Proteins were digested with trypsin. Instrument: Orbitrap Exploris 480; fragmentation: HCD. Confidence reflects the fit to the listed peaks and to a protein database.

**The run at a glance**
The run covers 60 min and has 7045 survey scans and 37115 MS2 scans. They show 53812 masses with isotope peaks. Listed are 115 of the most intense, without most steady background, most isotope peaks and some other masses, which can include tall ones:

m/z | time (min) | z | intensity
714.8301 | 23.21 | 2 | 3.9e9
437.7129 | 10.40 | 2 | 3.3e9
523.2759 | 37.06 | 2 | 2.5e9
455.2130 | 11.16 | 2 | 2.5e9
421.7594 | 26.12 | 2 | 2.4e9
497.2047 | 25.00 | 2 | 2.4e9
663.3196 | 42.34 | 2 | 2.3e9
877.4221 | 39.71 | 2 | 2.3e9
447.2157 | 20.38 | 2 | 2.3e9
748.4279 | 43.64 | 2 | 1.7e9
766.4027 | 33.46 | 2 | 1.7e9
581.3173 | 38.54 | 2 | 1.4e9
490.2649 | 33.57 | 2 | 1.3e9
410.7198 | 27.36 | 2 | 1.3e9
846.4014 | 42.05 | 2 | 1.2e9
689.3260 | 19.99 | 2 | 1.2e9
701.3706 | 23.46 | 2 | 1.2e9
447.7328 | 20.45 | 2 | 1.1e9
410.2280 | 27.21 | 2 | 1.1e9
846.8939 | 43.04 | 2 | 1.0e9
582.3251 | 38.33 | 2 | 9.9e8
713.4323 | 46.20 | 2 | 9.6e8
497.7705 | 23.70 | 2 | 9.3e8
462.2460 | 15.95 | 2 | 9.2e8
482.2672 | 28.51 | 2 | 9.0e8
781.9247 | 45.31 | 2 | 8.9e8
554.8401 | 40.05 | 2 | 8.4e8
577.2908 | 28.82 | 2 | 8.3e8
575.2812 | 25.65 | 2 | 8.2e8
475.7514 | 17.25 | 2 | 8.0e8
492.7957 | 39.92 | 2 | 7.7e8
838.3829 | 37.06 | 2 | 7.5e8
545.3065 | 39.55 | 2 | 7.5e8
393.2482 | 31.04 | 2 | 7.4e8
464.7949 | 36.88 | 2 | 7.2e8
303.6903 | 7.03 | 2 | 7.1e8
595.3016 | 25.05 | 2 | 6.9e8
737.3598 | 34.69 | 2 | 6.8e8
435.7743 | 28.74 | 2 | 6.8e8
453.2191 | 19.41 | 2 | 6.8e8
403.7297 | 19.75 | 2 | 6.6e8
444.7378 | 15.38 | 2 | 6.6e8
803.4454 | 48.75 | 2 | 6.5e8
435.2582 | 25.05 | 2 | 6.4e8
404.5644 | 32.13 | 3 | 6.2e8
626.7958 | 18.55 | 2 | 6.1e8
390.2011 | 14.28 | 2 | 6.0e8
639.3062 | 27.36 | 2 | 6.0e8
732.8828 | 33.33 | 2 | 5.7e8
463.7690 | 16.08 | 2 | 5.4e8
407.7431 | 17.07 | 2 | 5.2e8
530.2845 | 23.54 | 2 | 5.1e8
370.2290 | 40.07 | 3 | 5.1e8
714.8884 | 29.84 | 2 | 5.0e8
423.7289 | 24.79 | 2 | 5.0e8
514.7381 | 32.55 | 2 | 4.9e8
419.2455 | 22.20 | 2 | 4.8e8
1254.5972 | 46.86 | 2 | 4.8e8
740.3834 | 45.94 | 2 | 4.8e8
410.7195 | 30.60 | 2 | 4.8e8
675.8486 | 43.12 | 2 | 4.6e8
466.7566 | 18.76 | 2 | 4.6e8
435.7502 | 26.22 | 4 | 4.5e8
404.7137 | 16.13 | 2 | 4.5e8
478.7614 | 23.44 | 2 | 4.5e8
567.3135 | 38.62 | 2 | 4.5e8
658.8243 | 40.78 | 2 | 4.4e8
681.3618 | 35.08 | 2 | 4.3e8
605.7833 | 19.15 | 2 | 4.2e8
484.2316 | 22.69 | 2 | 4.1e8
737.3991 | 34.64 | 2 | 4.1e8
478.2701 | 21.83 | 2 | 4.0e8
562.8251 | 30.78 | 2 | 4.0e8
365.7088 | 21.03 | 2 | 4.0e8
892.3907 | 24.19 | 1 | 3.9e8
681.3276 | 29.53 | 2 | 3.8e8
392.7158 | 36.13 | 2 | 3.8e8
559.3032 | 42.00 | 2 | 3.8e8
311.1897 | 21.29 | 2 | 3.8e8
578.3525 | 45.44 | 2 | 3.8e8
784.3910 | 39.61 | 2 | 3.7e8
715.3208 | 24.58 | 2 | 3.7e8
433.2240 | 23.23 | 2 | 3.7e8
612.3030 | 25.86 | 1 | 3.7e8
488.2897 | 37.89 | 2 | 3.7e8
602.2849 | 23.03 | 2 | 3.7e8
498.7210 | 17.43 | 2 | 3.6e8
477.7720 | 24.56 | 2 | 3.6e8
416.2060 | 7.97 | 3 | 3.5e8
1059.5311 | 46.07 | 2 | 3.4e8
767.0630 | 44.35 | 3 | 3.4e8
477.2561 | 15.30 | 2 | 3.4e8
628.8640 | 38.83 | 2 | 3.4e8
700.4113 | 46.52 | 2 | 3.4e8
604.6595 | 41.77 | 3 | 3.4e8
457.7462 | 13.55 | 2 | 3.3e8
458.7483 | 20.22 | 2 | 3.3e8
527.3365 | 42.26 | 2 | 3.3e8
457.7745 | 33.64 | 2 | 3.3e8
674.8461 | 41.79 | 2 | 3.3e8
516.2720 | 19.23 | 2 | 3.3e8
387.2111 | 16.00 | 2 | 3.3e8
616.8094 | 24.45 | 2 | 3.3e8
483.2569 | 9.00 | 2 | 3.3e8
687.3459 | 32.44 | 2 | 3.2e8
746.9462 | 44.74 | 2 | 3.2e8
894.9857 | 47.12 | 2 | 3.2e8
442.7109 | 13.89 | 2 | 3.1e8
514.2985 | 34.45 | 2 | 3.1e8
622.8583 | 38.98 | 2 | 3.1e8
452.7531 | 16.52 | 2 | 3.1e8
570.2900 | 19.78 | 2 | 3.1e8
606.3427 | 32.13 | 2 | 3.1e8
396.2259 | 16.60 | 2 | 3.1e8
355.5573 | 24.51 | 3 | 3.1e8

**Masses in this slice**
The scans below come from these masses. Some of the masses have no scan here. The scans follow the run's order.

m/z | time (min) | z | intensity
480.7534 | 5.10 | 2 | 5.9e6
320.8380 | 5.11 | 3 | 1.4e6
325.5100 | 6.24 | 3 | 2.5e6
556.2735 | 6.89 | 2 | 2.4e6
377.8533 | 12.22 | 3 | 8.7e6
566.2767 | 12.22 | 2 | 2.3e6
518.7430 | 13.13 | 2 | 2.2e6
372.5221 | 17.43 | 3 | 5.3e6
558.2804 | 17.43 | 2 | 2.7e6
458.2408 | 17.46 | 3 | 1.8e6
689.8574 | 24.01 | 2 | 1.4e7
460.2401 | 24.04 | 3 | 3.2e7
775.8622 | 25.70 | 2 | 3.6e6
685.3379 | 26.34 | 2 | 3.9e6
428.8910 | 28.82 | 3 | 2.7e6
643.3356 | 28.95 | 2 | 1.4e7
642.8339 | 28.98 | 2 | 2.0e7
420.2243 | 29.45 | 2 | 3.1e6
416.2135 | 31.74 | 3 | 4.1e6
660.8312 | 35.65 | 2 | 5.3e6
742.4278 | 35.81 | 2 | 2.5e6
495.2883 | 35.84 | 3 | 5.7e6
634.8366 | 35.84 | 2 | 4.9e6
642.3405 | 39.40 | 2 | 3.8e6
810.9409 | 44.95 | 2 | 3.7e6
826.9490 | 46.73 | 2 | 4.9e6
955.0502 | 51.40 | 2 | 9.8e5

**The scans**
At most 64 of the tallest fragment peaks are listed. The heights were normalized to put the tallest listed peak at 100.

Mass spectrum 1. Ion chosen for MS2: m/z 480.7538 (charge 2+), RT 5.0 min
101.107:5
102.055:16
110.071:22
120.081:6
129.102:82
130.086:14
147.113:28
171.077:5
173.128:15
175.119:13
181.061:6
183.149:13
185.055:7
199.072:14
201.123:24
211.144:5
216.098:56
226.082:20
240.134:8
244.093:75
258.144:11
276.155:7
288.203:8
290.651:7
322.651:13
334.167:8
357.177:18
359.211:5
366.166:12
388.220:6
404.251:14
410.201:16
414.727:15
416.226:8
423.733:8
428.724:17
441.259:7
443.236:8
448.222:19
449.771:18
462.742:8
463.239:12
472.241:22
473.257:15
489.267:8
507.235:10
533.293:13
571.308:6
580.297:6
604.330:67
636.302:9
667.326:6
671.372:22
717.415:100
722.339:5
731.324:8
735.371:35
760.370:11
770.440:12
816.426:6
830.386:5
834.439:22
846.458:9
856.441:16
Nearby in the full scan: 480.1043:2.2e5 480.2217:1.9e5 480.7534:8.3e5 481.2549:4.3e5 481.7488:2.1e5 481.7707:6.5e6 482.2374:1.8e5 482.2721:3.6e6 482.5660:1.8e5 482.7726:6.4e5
Labelled peaks:
ion	m/z
y1+ +K	147.113
y2+ +E	276.155
y3+ +K	404.251
y4+ +E	533.293
y5+ +A	604.330
y6+ +L	717.415
y6++	359.211
y7+ +E	846.458
y7++	423.733
b2+ +NE	244.093
b3+ +L	357.177
y1-H2O+	129.102
y1-NH3+	130.086
y2-H2O+	258.144
y7-H2O++	414.727
b2-H2O+	226.082
b4-H2O+	410.201
a2+	216.098
precursor-NH3++	472.241
Imm-K	101.107
Imm-E	102.055
Best match: NELAEKEK
Reliability: 99%

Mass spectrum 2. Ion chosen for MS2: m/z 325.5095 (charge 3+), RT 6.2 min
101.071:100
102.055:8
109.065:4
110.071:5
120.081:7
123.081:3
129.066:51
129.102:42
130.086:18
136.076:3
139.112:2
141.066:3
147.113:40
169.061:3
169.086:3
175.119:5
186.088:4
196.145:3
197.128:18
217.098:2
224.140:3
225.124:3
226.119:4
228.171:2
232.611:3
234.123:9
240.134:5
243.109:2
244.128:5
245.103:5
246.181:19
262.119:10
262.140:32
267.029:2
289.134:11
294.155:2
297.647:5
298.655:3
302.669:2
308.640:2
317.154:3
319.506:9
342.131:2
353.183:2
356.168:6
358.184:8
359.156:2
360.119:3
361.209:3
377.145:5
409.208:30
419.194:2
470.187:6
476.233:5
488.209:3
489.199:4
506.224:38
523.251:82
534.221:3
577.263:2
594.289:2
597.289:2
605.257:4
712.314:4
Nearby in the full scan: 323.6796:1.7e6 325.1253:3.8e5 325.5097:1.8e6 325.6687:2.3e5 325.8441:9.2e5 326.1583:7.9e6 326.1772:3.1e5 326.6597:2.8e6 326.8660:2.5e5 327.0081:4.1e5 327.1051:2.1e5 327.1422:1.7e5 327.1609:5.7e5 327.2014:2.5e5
Labelled peaks:
ion	m/z
y1+ +K	147.113
y2+ +V	246.181
y3+ +D	361.209
y4+ +D	476.233
y5++ +K	302.669
y1-H2O+	129.102
y1-NH3+	130.086
y2-H2O+	228.171
y5-NH3++	294.155
y6-H2O++	358.184
b2-H2O+	224.140
b2-NH3+	225.124
b3-H2O+	353.183
b5-NH3+	597.289
b5-H2O++	298.655
b6-NH3+	712.314
b6-H2O++	356.168
a1+	101.071
precursor-H2O+++	319.506
int KDD	359.156
Imm-E	102.055
Best match: QLEKDDVK
Reliability: 99%

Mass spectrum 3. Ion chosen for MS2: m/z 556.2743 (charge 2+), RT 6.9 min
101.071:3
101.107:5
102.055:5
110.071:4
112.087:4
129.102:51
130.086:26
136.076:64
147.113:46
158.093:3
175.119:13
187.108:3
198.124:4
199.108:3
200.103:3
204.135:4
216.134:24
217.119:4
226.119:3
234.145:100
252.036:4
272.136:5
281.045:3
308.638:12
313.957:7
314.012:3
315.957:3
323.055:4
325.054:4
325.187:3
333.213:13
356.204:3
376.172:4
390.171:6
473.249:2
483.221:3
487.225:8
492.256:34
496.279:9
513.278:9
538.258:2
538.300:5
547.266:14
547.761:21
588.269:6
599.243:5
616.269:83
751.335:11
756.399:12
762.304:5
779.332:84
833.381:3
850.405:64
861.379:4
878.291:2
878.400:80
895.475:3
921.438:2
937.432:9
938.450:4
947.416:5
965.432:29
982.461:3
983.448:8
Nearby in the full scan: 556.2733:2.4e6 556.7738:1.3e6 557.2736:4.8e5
Labelled peaks:
ion	m/z
y1+ +K	147.113
y2+ +S	234.145
y3+ +V	333.213
y4+ +Y	496.279
b2+ +RD	272.136
b4+ +SQ	487.225
b5+ +E	616.269
b5++	308.638
b6+ +Y	779.332
b6++	390.171
b7+ +V	878.400
b8+ +S	965.432
b8++	483.221
y1-H2O+	129.102
y1-NH3+	130.086
y2-H2O+	216.134
y2-NH3+	217.119
y8-H2O+	937.432
b5-NH3+	599.243
b6-NH3+	762.304
b7-NH3+	861.379
b8-H2O+	947.416
a6+	751.335
a7+	850.405
precursor-H2O++	547.266
precursor-NH3++	547.761
int VS	187.108
Imm-Q	101.071
Imm-K	101.107
Imm-E	102.055
Imm-R-NH3	112.087
Imm-Y	136.076
Best match: RDSQEYVSK
Reliability: 99%

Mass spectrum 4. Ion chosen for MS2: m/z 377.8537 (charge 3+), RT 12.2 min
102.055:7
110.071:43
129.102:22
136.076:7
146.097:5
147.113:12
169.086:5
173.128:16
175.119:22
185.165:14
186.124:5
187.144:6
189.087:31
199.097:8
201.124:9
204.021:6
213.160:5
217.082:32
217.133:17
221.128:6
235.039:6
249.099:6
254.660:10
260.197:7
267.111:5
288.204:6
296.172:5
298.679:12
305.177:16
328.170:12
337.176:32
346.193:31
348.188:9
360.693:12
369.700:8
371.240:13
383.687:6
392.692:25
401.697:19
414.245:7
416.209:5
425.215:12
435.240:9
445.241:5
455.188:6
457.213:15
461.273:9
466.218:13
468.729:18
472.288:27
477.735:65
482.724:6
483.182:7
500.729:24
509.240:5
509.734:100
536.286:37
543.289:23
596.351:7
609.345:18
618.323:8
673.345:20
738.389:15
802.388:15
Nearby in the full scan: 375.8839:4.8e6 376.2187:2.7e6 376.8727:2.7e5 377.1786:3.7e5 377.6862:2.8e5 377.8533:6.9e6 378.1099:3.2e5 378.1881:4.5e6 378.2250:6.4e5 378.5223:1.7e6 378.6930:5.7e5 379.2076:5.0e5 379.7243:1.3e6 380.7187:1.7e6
Labelled peaks:
ion	m/z
y1+ +R	175.119
y2+ +L	288.204
y3+ +M(+15.99)	435.240
y4+ +T	536.286
y5+ +H	673.345
y5++	337.176
y6+ +E	802.388
y6++	401.697
y7++ +E	466.218
y8++ +S	509.734
b2+ +LS	201.124
y3-CH4SO+	371.240
y4-CH4SO+	472.288
y5-CH4SO+	609.345
y5-CH4SO++	305.177
y5-H2O++	328.170
y6-CH4SO+	738.389
y6-CH4SO++	369.700
y6-H2O++	392.692
y7-H2O++	457.213
y8-CH4SO++	477.735
y8-H2O++	500.729
a2+	173.128
int SE-CO	189.087
int SE	217.082
int EH-H2O	249.099
int EH	267.111
int SEEH	483.182
Imm-E	102.055
Imm-H	110.071
Best match: LSEEHTM(+15.99)LR
Reliability: 99%

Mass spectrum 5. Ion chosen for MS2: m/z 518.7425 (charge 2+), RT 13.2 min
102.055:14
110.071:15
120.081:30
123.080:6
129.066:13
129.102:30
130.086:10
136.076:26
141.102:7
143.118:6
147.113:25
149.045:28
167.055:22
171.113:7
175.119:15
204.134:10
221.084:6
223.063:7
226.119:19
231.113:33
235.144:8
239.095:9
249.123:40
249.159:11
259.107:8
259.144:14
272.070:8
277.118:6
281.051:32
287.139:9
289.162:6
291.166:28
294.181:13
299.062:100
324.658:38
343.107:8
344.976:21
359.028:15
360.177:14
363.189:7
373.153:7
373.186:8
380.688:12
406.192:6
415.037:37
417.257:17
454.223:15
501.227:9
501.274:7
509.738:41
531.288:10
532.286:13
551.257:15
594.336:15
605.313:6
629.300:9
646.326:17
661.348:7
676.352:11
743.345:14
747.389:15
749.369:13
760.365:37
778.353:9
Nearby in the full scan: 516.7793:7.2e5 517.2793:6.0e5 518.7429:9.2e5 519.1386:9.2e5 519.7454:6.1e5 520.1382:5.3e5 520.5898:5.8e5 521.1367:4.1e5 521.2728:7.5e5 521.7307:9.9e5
Labelled peaks:
ion	m/z
y1+ +K	147.113
y3+ +NR	417.257
y4+ +D	532.286
y5+ +N	646.326
y6+ +N	760.365
y6++	380.688
y7++ +F	454.223
b2+ +EF	277.118
y1-H2O+	129.102
y1-NH3+	130.086
y5-NH3+	629.300
y6-NH3+	743.345
b2-H2O+	259.107
b3-H2O+	373.153
a1+	102.055
a2+	249.123
precursor-H2O++	509.738
Imm-F	120.081
Best match: EFNNDNRK
Reliability: 99%

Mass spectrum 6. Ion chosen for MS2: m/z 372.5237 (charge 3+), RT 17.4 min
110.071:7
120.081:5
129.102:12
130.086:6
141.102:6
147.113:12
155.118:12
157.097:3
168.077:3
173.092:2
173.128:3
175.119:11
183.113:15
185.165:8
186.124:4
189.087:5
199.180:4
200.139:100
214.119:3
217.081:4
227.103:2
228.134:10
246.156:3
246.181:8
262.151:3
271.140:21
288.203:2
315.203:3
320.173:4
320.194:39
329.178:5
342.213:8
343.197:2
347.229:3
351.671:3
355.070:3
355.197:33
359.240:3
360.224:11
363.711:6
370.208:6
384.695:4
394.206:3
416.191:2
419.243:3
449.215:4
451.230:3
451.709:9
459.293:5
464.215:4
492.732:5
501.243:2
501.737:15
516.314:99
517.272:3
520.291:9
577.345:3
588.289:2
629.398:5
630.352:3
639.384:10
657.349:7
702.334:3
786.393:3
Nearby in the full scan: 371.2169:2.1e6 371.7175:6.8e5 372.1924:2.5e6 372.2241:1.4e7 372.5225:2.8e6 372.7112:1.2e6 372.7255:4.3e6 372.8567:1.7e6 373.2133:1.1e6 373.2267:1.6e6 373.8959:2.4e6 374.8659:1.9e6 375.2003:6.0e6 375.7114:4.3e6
Relative to scan 4, the neutral mass is about 15.99 Da lighter. The peaks in common include that scan's y1+ and y2+. Shifted by that mass, divided by the ion's charge: that scan's y3+ to 419.243, y4+ to 520.291, y5+ to 657.349, y5++ to 329.178, y6+ to 786.393.
Labelled peaks:
ion	m/z
y1+ +R	175.119
y2+ +L	288.203
y3+ +M	419.243
y4+ +T	520.291
y5+ +H	657.349
y5++	329.178
y6+ +E	786.393
y8++ +SE	501.737
y5-H2O++	320.173
y6-H2O++	384.695
y7-H2O++	449.215
y8-H2O++	492.732
b2-H2O+	183.113
a2+	173.128
Imm-H	110.071
Best match: LSEEHTMLR
Reliability: 90%

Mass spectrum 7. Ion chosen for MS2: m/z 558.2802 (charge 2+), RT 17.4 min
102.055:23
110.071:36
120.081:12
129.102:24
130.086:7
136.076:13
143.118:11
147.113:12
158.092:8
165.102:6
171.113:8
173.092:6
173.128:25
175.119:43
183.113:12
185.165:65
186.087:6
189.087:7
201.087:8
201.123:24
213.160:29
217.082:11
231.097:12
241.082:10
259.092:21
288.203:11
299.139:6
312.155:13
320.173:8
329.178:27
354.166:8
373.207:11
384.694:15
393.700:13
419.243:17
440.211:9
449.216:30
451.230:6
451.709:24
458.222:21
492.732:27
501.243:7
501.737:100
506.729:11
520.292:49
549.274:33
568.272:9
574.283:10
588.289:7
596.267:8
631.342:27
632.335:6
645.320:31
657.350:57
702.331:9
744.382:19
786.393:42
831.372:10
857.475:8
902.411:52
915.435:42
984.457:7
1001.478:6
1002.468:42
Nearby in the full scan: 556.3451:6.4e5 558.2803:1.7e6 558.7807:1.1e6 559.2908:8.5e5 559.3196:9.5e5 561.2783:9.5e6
Same neutral mass as scan 6, at another charge and at about the same time. Shared peaks include that scan's y1+, y2+, y3+, y4+, y5+, y5++, y6+ and y8++.
Labelled peaks:
ion	m/z
y1+ +R	175.119
y2+ +L	288.203
y3+ +M	419.243
y4+ +T	520.292
y5+ +H	657.350
y5++	329.178
y6+ +E	786.393
y6++	393.700
y7+ +E	915.435
y7++	458.222
y8+ +S	1002.468
y8++	501.737
b2+ +LS	201.123
b5+ +EEH	596.267
y1-NH3+	158.092
y5-H2O++	320.173
y6-H2O++	384.694
y7-H2O++	449.216
y8-H2O+	984.457
y8-H2O++	492.732
b2-H2O+	183.113
b3-H2O+	312.155
a2+	173.128
a5+	568.272
precursor-H2O++	549.274
int SE-CO	189.087
int SE	217.082
int EE-CO	231.097
int EE-H2O	241.082
int EE	259.092
Imm-E	102.055
Imm-H	110.071
Best match: LSEEHTMLR
Reliability: 99%

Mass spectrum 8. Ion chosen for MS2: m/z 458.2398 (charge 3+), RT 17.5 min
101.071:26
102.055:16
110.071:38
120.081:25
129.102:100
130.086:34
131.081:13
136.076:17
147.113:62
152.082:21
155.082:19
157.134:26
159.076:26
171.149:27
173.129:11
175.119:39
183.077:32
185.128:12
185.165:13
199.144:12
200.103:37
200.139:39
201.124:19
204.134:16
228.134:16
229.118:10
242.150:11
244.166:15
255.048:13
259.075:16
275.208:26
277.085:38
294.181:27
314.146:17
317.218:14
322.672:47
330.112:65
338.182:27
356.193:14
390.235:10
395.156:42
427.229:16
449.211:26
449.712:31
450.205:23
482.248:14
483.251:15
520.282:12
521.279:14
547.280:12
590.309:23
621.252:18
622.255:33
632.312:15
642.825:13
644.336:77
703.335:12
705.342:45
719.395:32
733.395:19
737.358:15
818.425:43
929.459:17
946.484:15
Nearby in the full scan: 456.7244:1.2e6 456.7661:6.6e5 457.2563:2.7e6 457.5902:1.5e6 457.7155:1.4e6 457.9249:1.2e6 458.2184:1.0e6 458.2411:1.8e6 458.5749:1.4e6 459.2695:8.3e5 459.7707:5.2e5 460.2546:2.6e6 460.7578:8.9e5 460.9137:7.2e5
Labelled peaks:
ion	m/z
y1+ +K	147.113
y2+ +K	275.208
y3+ +D	390.235
y5+ +AE	590.309
y6+ +D	705.342
y7+ +L	818.425
y8+ +Q	946.484
b2+ +AQ	200.103
b3+ +N	314.146
b4+ +L	427.229
y1-H2O+	129.102
y1-NH3+	130.086
y8-NH3+	929.459
y9-H2O++	521.279
y11-NH3++	642.825
b2-NH3+	183.077
int QNL	356.193
Imm-Q	101.071
Imm-E	102.055
Best match: AQNLQLDAEDKK
Reliability: 99%

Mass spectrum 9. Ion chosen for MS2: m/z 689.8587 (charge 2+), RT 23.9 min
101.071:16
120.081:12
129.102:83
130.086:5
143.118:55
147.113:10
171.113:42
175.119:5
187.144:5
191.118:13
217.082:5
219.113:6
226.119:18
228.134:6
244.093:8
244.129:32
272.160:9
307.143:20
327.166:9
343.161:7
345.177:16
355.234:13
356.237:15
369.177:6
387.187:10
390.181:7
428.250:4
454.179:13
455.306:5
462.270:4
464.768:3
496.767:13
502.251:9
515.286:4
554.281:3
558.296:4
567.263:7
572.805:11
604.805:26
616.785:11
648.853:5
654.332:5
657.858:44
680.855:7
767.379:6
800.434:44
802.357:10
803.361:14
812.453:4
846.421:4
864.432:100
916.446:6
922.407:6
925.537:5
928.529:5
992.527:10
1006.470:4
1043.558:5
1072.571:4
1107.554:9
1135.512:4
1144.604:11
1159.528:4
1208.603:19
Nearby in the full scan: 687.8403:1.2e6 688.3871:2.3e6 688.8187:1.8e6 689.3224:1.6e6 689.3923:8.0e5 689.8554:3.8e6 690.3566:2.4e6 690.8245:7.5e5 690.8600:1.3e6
Labelled peaks:
ion	m/z
y1+ +K	147.113
y2+ +C(+57.02)	307.143
y3+ +M(+15.99)	454.179
y4+ +L	567.263
y6+ +SL	767.379
y7+ +P	864.432
y8+ +K	992.527
y8++	496.767
y9+ +D	1107.554
y9++	554.281
y10+ +T	1208.603
y10++	604.805
y11++ +V	654.332
b2+ +AV	171.113
b3+ +T	272.160
b4+ +D	387.187
b5+ +K	515.286
b8+ +PSL	812.453
b9+ +L	925.537
b10+ +M(+15.99)	1072.571
y1-H2O+	129.102
y1-NH3+	130.086
y3-CH4SO+	390.181
y7-CH4SO+	800.434
y7-H2O+	846.421
y8-CH4SO+	928.529
y8-CH4SO++	464.768
y9-CH4SO+	1043.558
y10-CH4SO+	1144.604
y10-CH4SO++	572.805
b4-H2O+	369.177
a2+	143.118
precursor-CH4SO++	657.858
precursor-H2O++	680.855
int TD	217.082
int DK	244.129
int TDK-H2O	327.166
int TDK	345.177
int PSLLM(+15.99)	558.296
Best match: AVTDKPSLLM(+15.99)C(+57.02)K
Reliability: 99%

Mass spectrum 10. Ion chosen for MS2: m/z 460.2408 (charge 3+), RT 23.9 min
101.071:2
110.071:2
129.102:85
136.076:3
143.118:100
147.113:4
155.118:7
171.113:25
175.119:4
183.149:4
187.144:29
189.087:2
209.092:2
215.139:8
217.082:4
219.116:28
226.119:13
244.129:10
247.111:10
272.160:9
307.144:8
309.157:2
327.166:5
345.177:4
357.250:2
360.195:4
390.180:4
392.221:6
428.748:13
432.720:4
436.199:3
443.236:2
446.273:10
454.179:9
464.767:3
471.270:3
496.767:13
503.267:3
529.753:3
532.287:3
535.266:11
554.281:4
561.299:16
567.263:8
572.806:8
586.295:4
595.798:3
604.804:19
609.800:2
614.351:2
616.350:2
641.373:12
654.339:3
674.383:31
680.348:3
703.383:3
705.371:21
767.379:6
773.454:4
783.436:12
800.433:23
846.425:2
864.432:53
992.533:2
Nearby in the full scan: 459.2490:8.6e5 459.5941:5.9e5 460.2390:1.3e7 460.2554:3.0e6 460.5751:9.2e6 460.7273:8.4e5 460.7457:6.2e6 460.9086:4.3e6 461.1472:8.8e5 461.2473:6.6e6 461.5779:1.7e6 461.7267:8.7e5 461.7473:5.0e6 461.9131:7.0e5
Same neutral mass as scan 9, in a different charge state and at about the same time. Shared peaks include that scan's y4+, y6+, y7+, y8+, y8++, y9++, y10++ and y11++.
Labelled peaks:
ion	m/z
y1+ +K	147.113
y2+ +C(+57.02)	307.144
y3+ +M(+15.99)	454.179
y4+ +L	567.263
y5+ +L	680.348
y6+ +S	767.379
y7+ +P	864.432
y7++	432.720
y8+ +K	992.533
y8++	496.767
y9++ +D	554.281
y10++ +T	604.804
y11++ +V	654.339
b2+ +AV	171.113
b3+ +T	272.160
y1-H2O+	129.102
y3-CH4SO+	390.180
y4-CH4SO+	503.267
y5-CH4SO+	616.350
y6-CH4SO+	703.383
y7-CH4SO+	800.433
y7-H2O+	846.425
y8-CH4SO++	464.767
y10-CH4SO++	572.806
y10-H2O++	595.798
a2+	143.118
int TDK-H2O	327.166
int TDK	345.177
Best match: AVTDKPSLLM(+15.99)C(+57.02)K
Reliability: 99%

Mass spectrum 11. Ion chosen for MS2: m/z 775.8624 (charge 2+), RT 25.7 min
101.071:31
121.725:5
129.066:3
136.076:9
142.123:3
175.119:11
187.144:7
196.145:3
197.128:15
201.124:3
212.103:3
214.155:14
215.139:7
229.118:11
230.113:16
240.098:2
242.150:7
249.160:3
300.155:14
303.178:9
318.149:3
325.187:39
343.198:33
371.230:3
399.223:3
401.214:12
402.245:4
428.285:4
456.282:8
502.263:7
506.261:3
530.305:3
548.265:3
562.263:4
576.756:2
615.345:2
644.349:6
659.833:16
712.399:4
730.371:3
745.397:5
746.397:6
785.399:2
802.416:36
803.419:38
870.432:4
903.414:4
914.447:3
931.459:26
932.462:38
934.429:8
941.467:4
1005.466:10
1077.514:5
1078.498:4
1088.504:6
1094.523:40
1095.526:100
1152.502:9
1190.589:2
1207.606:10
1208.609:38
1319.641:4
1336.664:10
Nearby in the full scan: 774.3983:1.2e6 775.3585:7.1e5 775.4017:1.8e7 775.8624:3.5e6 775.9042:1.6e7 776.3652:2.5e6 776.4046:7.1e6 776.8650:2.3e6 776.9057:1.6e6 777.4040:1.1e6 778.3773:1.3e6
Labelled peaks:
ion	m/z
y1+ +R	175.119
y3+ +PE	401.214
y4+ +T	502.263
y5+ +I	615.345
y6+ +D	730.371
y8+ +GM(+15.99)	934.429
y9+ +A	1005.466
y10+ +M(+15.99)	1152.502
y10++	576.756
b2+ +VE	229.118
b3+ +A	300.155
b4+ +V	399.223
y8-CH4SO+	870.432
y9-CH4SO+	941.467
y10-CH4SO+	1088.504
a2+	201.124
a4+	371.230
Best match: VEAVM(+15.99)AGM(+15.99)DITPER
Reliability: 90%
Likely also present: ITQIYEGTNQVQR, charge 2, m/z 775.40; its peaks: b2+ 215.139, y2+ 303.178, b3+ 343.198, y3+ 402.245, b4+ 456.282, y4+ 530.305, y5+ 644.349, y6+ 745.397, y7+ 802.416, y8+ 931.459, y9+ 1094.523, y10+ 1207.606

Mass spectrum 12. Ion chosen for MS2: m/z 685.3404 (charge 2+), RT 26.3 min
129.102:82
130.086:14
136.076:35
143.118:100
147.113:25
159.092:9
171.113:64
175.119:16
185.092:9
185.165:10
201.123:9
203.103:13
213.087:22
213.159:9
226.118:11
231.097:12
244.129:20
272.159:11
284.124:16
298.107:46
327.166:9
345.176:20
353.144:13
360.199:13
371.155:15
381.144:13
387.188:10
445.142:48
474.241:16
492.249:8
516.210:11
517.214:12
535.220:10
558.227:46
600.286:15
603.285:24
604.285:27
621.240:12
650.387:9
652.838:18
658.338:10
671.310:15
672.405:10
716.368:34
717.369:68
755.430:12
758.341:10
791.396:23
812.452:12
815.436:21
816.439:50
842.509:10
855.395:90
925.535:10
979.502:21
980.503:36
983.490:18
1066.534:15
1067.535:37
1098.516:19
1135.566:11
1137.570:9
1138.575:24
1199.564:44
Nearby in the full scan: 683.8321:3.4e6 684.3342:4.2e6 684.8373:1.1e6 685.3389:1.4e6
Relative to scan 10, this peptide measures about 9.03 Da lighter. Recurring here: that scan's b2+, b3+ and y1+. Moved by the same mass: that scan's y2+ to 298.107, y3+ to 445.142, y4+ to 558.227, y5+ to 671.310, y6+ to 758.341.
Labelled peaks:
ion	m/z
y1+ +K	147.113
y2+ +C(+47.98)	298.107
y3+ +M(+15.99)	445.142
y4+ +L	558.227
y5+ +L	671.310
y6+ +S	758.341
y7+ +P	855.395
y8+ +K	983.490
y8++	492.249
y9+ +D	1098.516
y10+ +T	1199.564
y10++	600.286
b2+ +AV	171.113
b3+ +T	272.159
b4+ +D	387.188
b8+	812.452
b9+ +L	925.535
y1-H2O+	129.102
y1-NH3+	130.086
y3-CH4SO+	381.144
y7-CH4SO+	791.396
y10-CH4SO+	1135.566
b11-H2O++	603.285
a2+	143.118
int PS	185.092
int VT	201.123
int DK	244.129
int TDK-H2O	327.166
int TDK	345.176
Best match: AVTDKPSLLM(+15.99)C(+47.98)K
Reliability: 90%

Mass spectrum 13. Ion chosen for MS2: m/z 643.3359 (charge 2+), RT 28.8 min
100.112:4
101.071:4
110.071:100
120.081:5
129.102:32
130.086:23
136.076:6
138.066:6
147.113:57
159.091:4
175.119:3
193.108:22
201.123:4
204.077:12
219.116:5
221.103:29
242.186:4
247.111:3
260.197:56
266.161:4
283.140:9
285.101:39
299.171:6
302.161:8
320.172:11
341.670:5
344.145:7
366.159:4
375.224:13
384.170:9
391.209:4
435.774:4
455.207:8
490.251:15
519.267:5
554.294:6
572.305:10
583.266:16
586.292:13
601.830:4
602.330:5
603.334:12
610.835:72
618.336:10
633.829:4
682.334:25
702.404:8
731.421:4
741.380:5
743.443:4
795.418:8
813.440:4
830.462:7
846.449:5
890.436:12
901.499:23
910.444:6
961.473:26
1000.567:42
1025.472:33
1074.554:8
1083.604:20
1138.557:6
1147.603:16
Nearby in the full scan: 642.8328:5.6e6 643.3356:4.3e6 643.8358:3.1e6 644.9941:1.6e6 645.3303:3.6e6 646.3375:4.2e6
Labelled peaks:
ion	m/z
y1+ +K	147.113
y2+ +I	260.197
y3+ +D	375.224
y4+ +D	490.251
y5+ +I	603.334
y6+ +V	702.404
y7+ +Q	830.462
y8+ +A	901.499
y9+ +V	1000.567
y10+ +M(+15.99)	1147.603
b2+ +HM(+15.99)	285.101
b3+ +V	384.170
b4+ +A	455.207
b5+ +Q	583.266
b6+ +V	682.334
b6++	341.670
b7+ +I	795.418
b8+ +D	910.444
b9+ +D	1025.472
b10+ +I	1138.557
y1-H2O+	129.102
y1-NH3+	130.086
y2-H2O+	242.186
y7-NH3+	813.440
y10-CH4SO+	1083.604
b2-CH4SO+	221.103
b3-CH4SO+	320.172
b3-H2O+	366.159
b4-CH4SO+	391.209
b5-CH4SO+	519.267
b6-CH4SO+	618.336
b7-CH4SO+	731.421
b8-CH4SO+	846.449
b9-CH4SO+	961.473
b10-CH4SO+	1074.554
precursor-CH4SO++	610.835
precursor-H2O++	633.829
int M(+15.99)V-CO	219.116
int M(+15.99)V	247.111
int VAQ	299.171
int IDD	344.145
Imm-Q	101.071
Imm-H	110.071
Best match: HM(+15.99)VAQVIDDIK as its M+1 isotope
Reliability: 99%

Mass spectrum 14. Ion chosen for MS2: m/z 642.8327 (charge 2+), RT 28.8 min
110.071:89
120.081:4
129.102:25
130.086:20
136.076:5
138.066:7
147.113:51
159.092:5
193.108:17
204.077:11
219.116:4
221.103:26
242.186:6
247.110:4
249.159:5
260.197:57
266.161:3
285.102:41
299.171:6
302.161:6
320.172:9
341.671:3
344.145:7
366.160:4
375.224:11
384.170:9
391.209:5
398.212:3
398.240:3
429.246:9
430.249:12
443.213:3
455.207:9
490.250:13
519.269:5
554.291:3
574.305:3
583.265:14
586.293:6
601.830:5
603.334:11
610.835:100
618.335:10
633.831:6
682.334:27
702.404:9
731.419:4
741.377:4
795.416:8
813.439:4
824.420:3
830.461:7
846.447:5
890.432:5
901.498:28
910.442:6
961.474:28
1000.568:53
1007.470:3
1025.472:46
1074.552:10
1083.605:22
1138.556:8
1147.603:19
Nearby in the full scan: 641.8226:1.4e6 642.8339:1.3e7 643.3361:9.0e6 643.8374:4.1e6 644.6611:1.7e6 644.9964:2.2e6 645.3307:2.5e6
Labelled peaks:
ion	m/z
y1+ +K	147.113
y2+ +I	260.197
y3+ +D	375.224
y4+ +D	490.250
y5+ +I	603.334
y6+ +V	702.404
y7+ +Q	830.461
y8+ +A	901.498
y9+ +V	1000.568
y10+ +M(+15.99)	1147.603
y10++	574.305
b2+ +HM(+15.99)	285.102
b3+ +V	384.170
b4+ +A	455.207
b5+ +Q	583.265
b6+ +V	682.334
b6++	341.671
b7+ +I	795.416
b7++	398.212
b8+ +D	910.442
b9+ +D	1025.472
b10+ +I	1138.556
y1-H2O+	129.102
y1-NH3+	130.086
y2-H2O+	242.186
y7-NH3+	813.439
y10-CH4SO+	1083.605
b2-CH4SO+	221.103
b3-CH4SO+	320.172
b3-H2O+	366.160
b4-CH4SO+	391.209
b5-CH4SO+	519.269
b6-CH4SO+	618.335
b7-CH4SO+	731.419
b8-CH4SO+	846.447
b9-CH4SO+	961.474
b9-H2O+	1007.470
b10-CH4SO+	1074.552
precursor-CH4SO++	610.835
precursor-H2O++	633.831
int M(+15.99)V-CO	219.116
int M(+15.99)V	247.110
int VAQ	299.171
int IDD	344.145
int VAQV	398.240
int VIDD	443.213
Imm-H	110.071
Best match: HM(+15.99)VAQVIDDIK
Reliability: 99%

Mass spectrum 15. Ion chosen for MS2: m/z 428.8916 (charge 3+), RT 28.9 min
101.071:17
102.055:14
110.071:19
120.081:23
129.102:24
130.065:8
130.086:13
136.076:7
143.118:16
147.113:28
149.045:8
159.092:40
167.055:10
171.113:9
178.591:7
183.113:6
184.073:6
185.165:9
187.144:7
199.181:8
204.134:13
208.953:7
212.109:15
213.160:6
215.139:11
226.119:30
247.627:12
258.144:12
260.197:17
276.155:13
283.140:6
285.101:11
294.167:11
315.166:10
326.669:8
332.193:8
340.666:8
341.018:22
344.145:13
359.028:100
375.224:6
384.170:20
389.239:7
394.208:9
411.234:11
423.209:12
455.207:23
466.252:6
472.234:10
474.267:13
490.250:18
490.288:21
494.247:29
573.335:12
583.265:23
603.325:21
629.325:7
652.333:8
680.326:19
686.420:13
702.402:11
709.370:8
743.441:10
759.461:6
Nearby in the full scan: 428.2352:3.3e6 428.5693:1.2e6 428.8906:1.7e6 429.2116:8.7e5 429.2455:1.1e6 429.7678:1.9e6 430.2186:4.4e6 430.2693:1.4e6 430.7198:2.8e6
Same neutral mass as scan 14, in a different charge state and at about the same time. Shared peaks include scan 14's b3+, b4+, b5+, y1+, y2+, y3+, y4+ and y6+.
Labelled peaks:
ion	m/z
y1+ +K	147.113
y2+ +I	260.197
y3+ +D	375.224
y4+ +D	490.250
y6+ +VI	702.402
b2+ +HM(+15.99)	285.101
b3+ +V	384.170
b4+ +A	455.207
b5+ +Q	583.265
y1-H2O+	129.102
y1-NH3+	130.086
int IDD	344.145
Imm-Q	101.071
Imm-H	110.071
Best match: HM(+15.99)VAQVIDDIK
Reliability: 99%
Likely also present: RHEAWITLEK, charge 3, m/z 428.23; its peaks: y2+ 276.155, b2+ 294.167, y3+ 389.239, b3+ 423.209, y4+ 490.288, b4+ 494.247, b5+ 680.326

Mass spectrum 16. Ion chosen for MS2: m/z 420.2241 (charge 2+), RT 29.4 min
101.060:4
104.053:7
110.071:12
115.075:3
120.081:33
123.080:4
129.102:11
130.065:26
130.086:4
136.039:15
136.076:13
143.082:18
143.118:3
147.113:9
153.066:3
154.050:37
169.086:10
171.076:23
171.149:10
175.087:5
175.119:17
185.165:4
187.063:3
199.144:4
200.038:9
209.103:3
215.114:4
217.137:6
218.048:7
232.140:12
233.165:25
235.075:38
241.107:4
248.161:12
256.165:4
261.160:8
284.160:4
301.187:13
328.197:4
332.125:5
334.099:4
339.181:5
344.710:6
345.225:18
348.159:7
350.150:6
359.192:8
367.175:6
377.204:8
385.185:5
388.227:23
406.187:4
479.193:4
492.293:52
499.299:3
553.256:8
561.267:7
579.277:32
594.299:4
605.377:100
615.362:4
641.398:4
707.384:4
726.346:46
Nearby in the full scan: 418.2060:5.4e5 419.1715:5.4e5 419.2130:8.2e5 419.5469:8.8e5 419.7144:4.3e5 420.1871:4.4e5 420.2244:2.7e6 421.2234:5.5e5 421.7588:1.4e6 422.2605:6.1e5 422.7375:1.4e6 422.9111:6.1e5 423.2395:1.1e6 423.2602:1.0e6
Labelled peaks:
ion	m/z
y1+ +R	175.119
y2+ +G	232.140
y3+ +I	345.225
y4+ +F	492.293
y5+ +L	605.377
b2+ +SM(+15.99)	235.075
b3+ +L	348.159
y2-NH3+	215.114
y3-NH3+	328.197
b2-CH4SO+	171.076
b3-CH4SO+	284.160
precursor-CH4SO++	388.227
Imm-M	104.053
Imm-F	120.081
Best match: SM(+15.99)LFIGR
Reliability: 98%

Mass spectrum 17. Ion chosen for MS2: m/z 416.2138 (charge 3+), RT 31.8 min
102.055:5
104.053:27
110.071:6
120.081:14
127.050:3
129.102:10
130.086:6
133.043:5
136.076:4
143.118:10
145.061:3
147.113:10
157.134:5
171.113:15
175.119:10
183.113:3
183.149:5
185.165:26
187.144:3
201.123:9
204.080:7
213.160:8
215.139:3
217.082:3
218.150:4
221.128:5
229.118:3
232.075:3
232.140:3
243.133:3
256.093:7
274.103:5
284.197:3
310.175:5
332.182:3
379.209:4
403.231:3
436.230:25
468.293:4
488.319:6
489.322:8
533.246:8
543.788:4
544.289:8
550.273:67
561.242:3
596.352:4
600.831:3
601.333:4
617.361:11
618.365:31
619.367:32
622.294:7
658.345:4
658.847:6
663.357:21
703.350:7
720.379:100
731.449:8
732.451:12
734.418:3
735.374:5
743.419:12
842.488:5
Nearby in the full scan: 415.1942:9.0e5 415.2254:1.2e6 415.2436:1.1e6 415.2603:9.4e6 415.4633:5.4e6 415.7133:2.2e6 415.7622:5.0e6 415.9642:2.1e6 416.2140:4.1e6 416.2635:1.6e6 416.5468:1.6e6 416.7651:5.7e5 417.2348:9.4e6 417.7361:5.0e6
Labelled peaks: -
Best match: no peptide assigned

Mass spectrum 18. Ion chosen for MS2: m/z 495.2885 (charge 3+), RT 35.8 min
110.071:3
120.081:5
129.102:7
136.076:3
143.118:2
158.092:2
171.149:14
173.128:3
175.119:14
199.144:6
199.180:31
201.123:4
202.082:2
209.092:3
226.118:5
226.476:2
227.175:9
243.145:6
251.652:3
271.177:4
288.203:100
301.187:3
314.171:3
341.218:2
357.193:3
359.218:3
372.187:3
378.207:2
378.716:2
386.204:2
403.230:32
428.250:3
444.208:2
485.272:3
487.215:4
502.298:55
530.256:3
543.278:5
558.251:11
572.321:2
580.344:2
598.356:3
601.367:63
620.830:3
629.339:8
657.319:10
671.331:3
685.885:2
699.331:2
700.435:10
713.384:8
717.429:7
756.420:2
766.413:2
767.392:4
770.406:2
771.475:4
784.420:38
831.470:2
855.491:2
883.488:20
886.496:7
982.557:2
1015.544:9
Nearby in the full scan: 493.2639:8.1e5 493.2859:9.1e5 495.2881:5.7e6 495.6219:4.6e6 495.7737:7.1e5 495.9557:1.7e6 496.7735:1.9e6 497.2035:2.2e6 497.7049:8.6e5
Labelled peaks:
ion	m/z
y1+ +R	175.119
y2+ +L	288.203
y3+ +D	403.230
y4+ +V	502.298
y4++	251.652
y5+ +V	601.367
y5++	301.187
y6+ +V	700.435
y7+ +A	771.475
y8+ +D	886.496
y9+ +E	1015.544
y10++ +K	572.321
y11++ +N	629.339
y12++ +I	685.885
b2+ +LI	227.175
b3+ +N	341.218
b5+ +KE	598.356
b6+ +D	713.384
b6++	357.193
b7+ +A	784.420
b8+ +V	883.488
b9+ +V	982.557
y1-NH3+	158.092
y2-NH3+	271.177
y3-NH3+	386.204
y4-NH3+	485.272
y11-NH3++	620.830
b5-H2O+	580.344
b7-H2O+	766.413
b7-NH3+	767.392
a2+	199.180
a7+	756.420
a8+	855.491
int VV-CO	171.149
int VV	199.144
int NK	243.145
int VVD	314.171
int NKE	372.187
int KEDA	444.208
int NKED	487.215
Best match: LINKEDAVVVDLR
Reliability: 99%

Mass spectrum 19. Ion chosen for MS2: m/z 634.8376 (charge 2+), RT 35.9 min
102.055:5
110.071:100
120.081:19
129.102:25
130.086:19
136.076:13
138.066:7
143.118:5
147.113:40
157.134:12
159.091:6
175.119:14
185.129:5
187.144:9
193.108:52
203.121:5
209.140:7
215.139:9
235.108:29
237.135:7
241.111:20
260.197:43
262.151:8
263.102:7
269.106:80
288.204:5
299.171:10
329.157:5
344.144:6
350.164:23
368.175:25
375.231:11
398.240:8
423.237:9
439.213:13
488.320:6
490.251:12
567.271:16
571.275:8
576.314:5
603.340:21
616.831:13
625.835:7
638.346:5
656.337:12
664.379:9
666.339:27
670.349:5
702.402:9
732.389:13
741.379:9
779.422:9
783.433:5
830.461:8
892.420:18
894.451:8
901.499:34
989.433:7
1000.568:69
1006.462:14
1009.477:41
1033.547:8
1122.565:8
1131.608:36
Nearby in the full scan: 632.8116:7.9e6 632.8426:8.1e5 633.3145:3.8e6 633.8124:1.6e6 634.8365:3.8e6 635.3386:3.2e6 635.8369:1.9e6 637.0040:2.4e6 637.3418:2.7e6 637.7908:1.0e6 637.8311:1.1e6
Against scan 14, the neutral mass is about 15.99 Da lighter. Recurring here: scan 14's y1+, y2+, y4+, y5+, y6+, y7+, y8+ and y9+. Shifted by that mass: scan 14's b2+ to 269.106, b3+ to 368.175, b4+ to 439.213, b5+ to 567.271, b6+ to 666.339.
Labelled peaks:
ion	m/z
y1+ +K	147.113
y2+ +I	260.197
y4+ +DD	490.251
y5+ +I	603.340
y6+ +V	702.402
y7+ +Q	830.461
y8+ +A	901.499
y9+ +V	1000.568
y10+ +M	1131.608
b2+ +HM	269.106
b3+ +V	368.175
b4+ +A	439.213
b5+ +Q	567.271
b6+ +V	666.339
b7+ +I	779.422
b8+ +D	894.451
b9+ +D	1009.477
b10+ +I	1122.565
y1-H2O+	129.102
y1-NH3+	130.086
b3-H2O+	350.164
a2+	241.111
a6+	638.346
precursor-H2O++	625.835
int VAQ	299.171
int IDD	344.144
int VAQV	398.240
Imm-H	110.071
Best match: HMVAQVIDDIK
Reliability: 99%
Likely also present: DFNC(+57.02)EDIISR, charge 2, m/z 634.78; its peaks: y1+ 175.119, y2+ 262.151, b2+ 263.102, y4+ 488.320, y6+ 732.389, y7+ 892.420, y8+ 1006.462

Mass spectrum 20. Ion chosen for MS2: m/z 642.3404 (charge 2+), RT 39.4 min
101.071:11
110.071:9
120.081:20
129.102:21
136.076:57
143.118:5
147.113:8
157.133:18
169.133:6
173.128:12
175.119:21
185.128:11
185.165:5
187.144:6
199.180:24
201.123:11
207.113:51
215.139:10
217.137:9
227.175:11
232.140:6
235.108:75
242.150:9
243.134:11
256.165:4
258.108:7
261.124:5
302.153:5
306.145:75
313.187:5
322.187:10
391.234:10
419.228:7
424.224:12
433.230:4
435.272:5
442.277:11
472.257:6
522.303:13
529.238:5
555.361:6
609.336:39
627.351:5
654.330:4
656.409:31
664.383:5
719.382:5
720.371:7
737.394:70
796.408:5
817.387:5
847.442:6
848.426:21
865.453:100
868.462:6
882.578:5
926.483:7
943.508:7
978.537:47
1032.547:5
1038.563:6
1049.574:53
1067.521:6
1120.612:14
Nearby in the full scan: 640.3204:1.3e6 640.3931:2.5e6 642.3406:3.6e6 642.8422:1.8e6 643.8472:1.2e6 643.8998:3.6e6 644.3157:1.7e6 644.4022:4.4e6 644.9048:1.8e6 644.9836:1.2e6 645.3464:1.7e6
Labelled peaks:
ion	m/z
y1+ +R	175.119
y2+ +F	322.187
y3+ +L	435.272
y4+ +S	522.303
y5+ +S	609.336
y6+ +Q	737.394
y7+ +Q	865.453
y7++	433.230
y8+ +L	978.537
y9+ +A	1049.574
y10+ +A	1120.612
b2+ +YA	235.108
b3+ +A	306.145
b4+ +L	419.228
y6-H2O+	719.382
y6-NH3+	720.371
y7-H2O+	847.442
y7-NH3+	848.426
y7-H2O++	424.224
y9-NH3+	1032.547
a2+	207.113
a4+	391.234
int AL-CO	157.133
int SL-CO	173.128
int AL	185.128
int SL	201.123
int LQ	242.150
int AAL	256.165
int ALQ	313.187
Imm-Q	101.071
Imm-F	120.081
Imm-Y	136.076
Best match: YAALQQSSLFR
Reliability: 99%

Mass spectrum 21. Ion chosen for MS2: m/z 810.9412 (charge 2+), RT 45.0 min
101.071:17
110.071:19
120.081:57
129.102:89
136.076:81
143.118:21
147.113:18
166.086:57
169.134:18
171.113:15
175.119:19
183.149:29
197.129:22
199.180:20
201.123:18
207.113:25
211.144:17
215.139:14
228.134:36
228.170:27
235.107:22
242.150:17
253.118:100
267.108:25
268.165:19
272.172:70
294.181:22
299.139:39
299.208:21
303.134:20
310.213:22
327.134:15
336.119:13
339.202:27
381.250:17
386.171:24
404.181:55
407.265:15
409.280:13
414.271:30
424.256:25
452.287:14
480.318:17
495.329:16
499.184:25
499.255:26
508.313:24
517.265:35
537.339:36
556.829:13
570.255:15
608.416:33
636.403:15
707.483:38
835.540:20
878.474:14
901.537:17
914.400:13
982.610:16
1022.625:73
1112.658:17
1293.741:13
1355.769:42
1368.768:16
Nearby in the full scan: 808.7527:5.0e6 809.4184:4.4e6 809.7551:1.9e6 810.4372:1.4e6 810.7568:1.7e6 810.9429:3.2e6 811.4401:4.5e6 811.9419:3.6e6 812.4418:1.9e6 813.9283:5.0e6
Labelled peaks:
ion	m/z
y1+ +F	166.086
y2+ +S	253.118
y9+	914.400
b2+ +VK	228.170
b3+ +A	299.208
b5+ +PV	495.329
b6+ +I	608.416
b7+ +V	707.483
b8+ +Q	835.540
b9+ +F	982.610
b14+	1368.768
y2-H2O+	235.107
b2-NH3+	211.144
int APV	268.165
int PVI	310.213
int APVI	381.250
int PVIV	409.280
int PVIVQ	537.339
Imm-Q	101.071
Imm-F	120.081
Best match: VKAPVIVQFSNGGASF
Reliability: 99%

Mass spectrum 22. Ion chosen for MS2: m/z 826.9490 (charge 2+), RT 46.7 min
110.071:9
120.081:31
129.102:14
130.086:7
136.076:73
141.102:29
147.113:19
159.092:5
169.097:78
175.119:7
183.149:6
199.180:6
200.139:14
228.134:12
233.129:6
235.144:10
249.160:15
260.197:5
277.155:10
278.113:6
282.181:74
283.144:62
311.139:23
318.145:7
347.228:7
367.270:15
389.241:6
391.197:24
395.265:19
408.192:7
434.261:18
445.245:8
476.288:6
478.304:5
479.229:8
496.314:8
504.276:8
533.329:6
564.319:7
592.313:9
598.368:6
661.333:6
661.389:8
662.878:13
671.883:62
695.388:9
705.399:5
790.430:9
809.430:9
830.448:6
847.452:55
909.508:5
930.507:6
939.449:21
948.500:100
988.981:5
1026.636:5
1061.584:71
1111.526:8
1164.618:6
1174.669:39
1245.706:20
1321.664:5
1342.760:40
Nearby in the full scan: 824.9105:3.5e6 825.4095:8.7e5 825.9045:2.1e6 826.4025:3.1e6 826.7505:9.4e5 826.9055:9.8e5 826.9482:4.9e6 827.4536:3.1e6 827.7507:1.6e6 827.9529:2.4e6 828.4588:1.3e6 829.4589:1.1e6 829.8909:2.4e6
Labelled peaks:
ion	m/z
y1+ +K	147.113
y2+ +L	260.197
y3+ +S	347.228
y4+ +S	434.261
y5+ +V	533.329
y6+ +Q	661.389
y7+ +E	790.430
y8+ +G	847.452
y9+ +T	948.500
y10+ +L	1061.584
y11+ +L	1174.669
y12+ +A	1245.706
y13+ +P	1342.760
y13++	671.883
b2+ +YF	311.139
b3+ +P	408.192
b4+ +A	479.229
b5+ +L	592.313
b6+ +L	705.399
y1-H2O+	129.102
y1-NH3+	130.086
y13-H2O++	662.878
a2+	283.144
a5+	564.319
int PA-CO	141.102
int PA	169.097
int QV-CO	200.139
int QV	228.134
int PAL	282.181
int PALL	395.265
int PALLT	496.314
Imm-F	120.081
Imm-Y	136.076
Best match: YFPALLTGEQVSSLK
Reliability: 99%

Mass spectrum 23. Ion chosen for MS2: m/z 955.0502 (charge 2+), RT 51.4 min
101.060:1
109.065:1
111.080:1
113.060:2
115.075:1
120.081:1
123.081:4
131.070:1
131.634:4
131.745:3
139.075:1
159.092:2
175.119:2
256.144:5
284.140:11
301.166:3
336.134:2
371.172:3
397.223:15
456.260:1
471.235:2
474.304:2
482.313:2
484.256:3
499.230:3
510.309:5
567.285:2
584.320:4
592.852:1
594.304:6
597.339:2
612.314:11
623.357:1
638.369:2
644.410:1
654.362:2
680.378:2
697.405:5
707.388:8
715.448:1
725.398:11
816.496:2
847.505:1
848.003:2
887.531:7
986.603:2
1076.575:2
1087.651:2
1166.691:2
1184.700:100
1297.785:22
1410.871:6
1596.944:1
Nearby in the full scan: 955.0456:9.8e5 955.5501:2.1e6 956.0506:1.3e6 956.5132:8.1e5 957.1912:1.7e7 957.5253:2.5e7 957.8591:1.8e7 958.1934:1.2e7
Labelled peaks:
ion	m/z
y1+ +R	175.119
y4+ +SLV	474.304
y6+ +AV	644.410
y7+ +A	715.448
y8+ +T	816.496
y9+ +A	887.531
y10+ +V	986.603
y11+ +T	1087.651
y12+ +P	1184.700
y12++	592.852
y13+ +L	1297.785
y14+ +L	1410.871
y15+ +W	1596.944
y16++ +P	847.505
b5+	499.230
b6+ +L	612.314
b7+ +L	725.398
y12-H2O+	1166.691
b6-H2O+	594.304
b7-H2O+	707.388
a5+	471.235
a6+	584.320
a7+	697.405
int PW-CO	256.144
int PW	284.140
int SPW	371.172
int PWL	397.223
int SPWL	484.256
int PWLL	510.309
Imm-W	159.092
y16++ iso1	848.003
Best match: GASPWLLPTVATAAVSLVR
Reliability: 99%

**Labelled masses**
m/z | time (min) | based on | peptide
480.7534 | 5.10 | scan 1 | NELAEKEK
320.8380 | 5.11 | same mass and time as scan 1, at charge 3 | NELAEKEK
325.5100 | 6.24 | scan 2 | QLEKDDVK
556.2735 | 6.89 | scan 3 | RDSQEYVSK
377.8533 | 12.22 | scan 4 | LSEEHTM(+15.99)LR
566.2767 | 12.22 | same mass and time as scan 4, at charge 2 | LSEEHTM(+15.99)LR
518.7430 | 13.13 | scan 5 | EFNNDNRK
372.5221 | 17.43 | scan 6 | LSEEHTMLR
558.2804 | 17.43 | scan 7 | LSEEHTMLR
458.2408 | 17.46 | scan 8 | AQNLQLDAEDKK
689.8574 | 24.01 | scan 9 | AVTDKPSLLM(+15.99)C(+57.02)K
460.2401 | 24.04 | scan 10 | AVTDKPSLLM(+15.99)C(+57.02)K
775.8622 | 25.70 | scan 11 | VEAVM(+15.99)AGM(+15.99)DITPER
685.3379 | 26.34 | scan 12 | AVTDKPSLLM(+15.99)C(+47.98)K
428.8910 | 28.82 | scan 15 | HM(+15.99)VAQVIDDIK
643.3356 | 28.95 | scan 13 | HM(+15.99)VAQVIDDIK as its M+1 isotope
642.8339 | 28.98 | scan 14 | HM(+15.99)VAQVIDDIK
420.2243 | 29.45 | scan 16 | SM(+15.99)LFIGR
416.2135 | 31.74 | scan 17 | unknown
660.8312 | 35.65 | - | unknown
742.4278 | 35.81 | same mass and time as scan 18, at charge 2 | LINKEDAVVVDLR
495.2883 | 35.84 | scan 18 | LINKEDAVVVDLR
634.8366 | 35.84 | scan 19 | HMVAQVIDDIK
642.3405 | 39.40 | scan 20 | YAALQQSSLFR
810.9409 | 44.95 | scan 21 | VKAPVIVQFSNGGASF
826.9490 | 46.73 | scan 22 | YFPALLTGEQVSSLK
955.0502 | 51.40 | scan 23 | GASPWLLPTVATAAVSLVR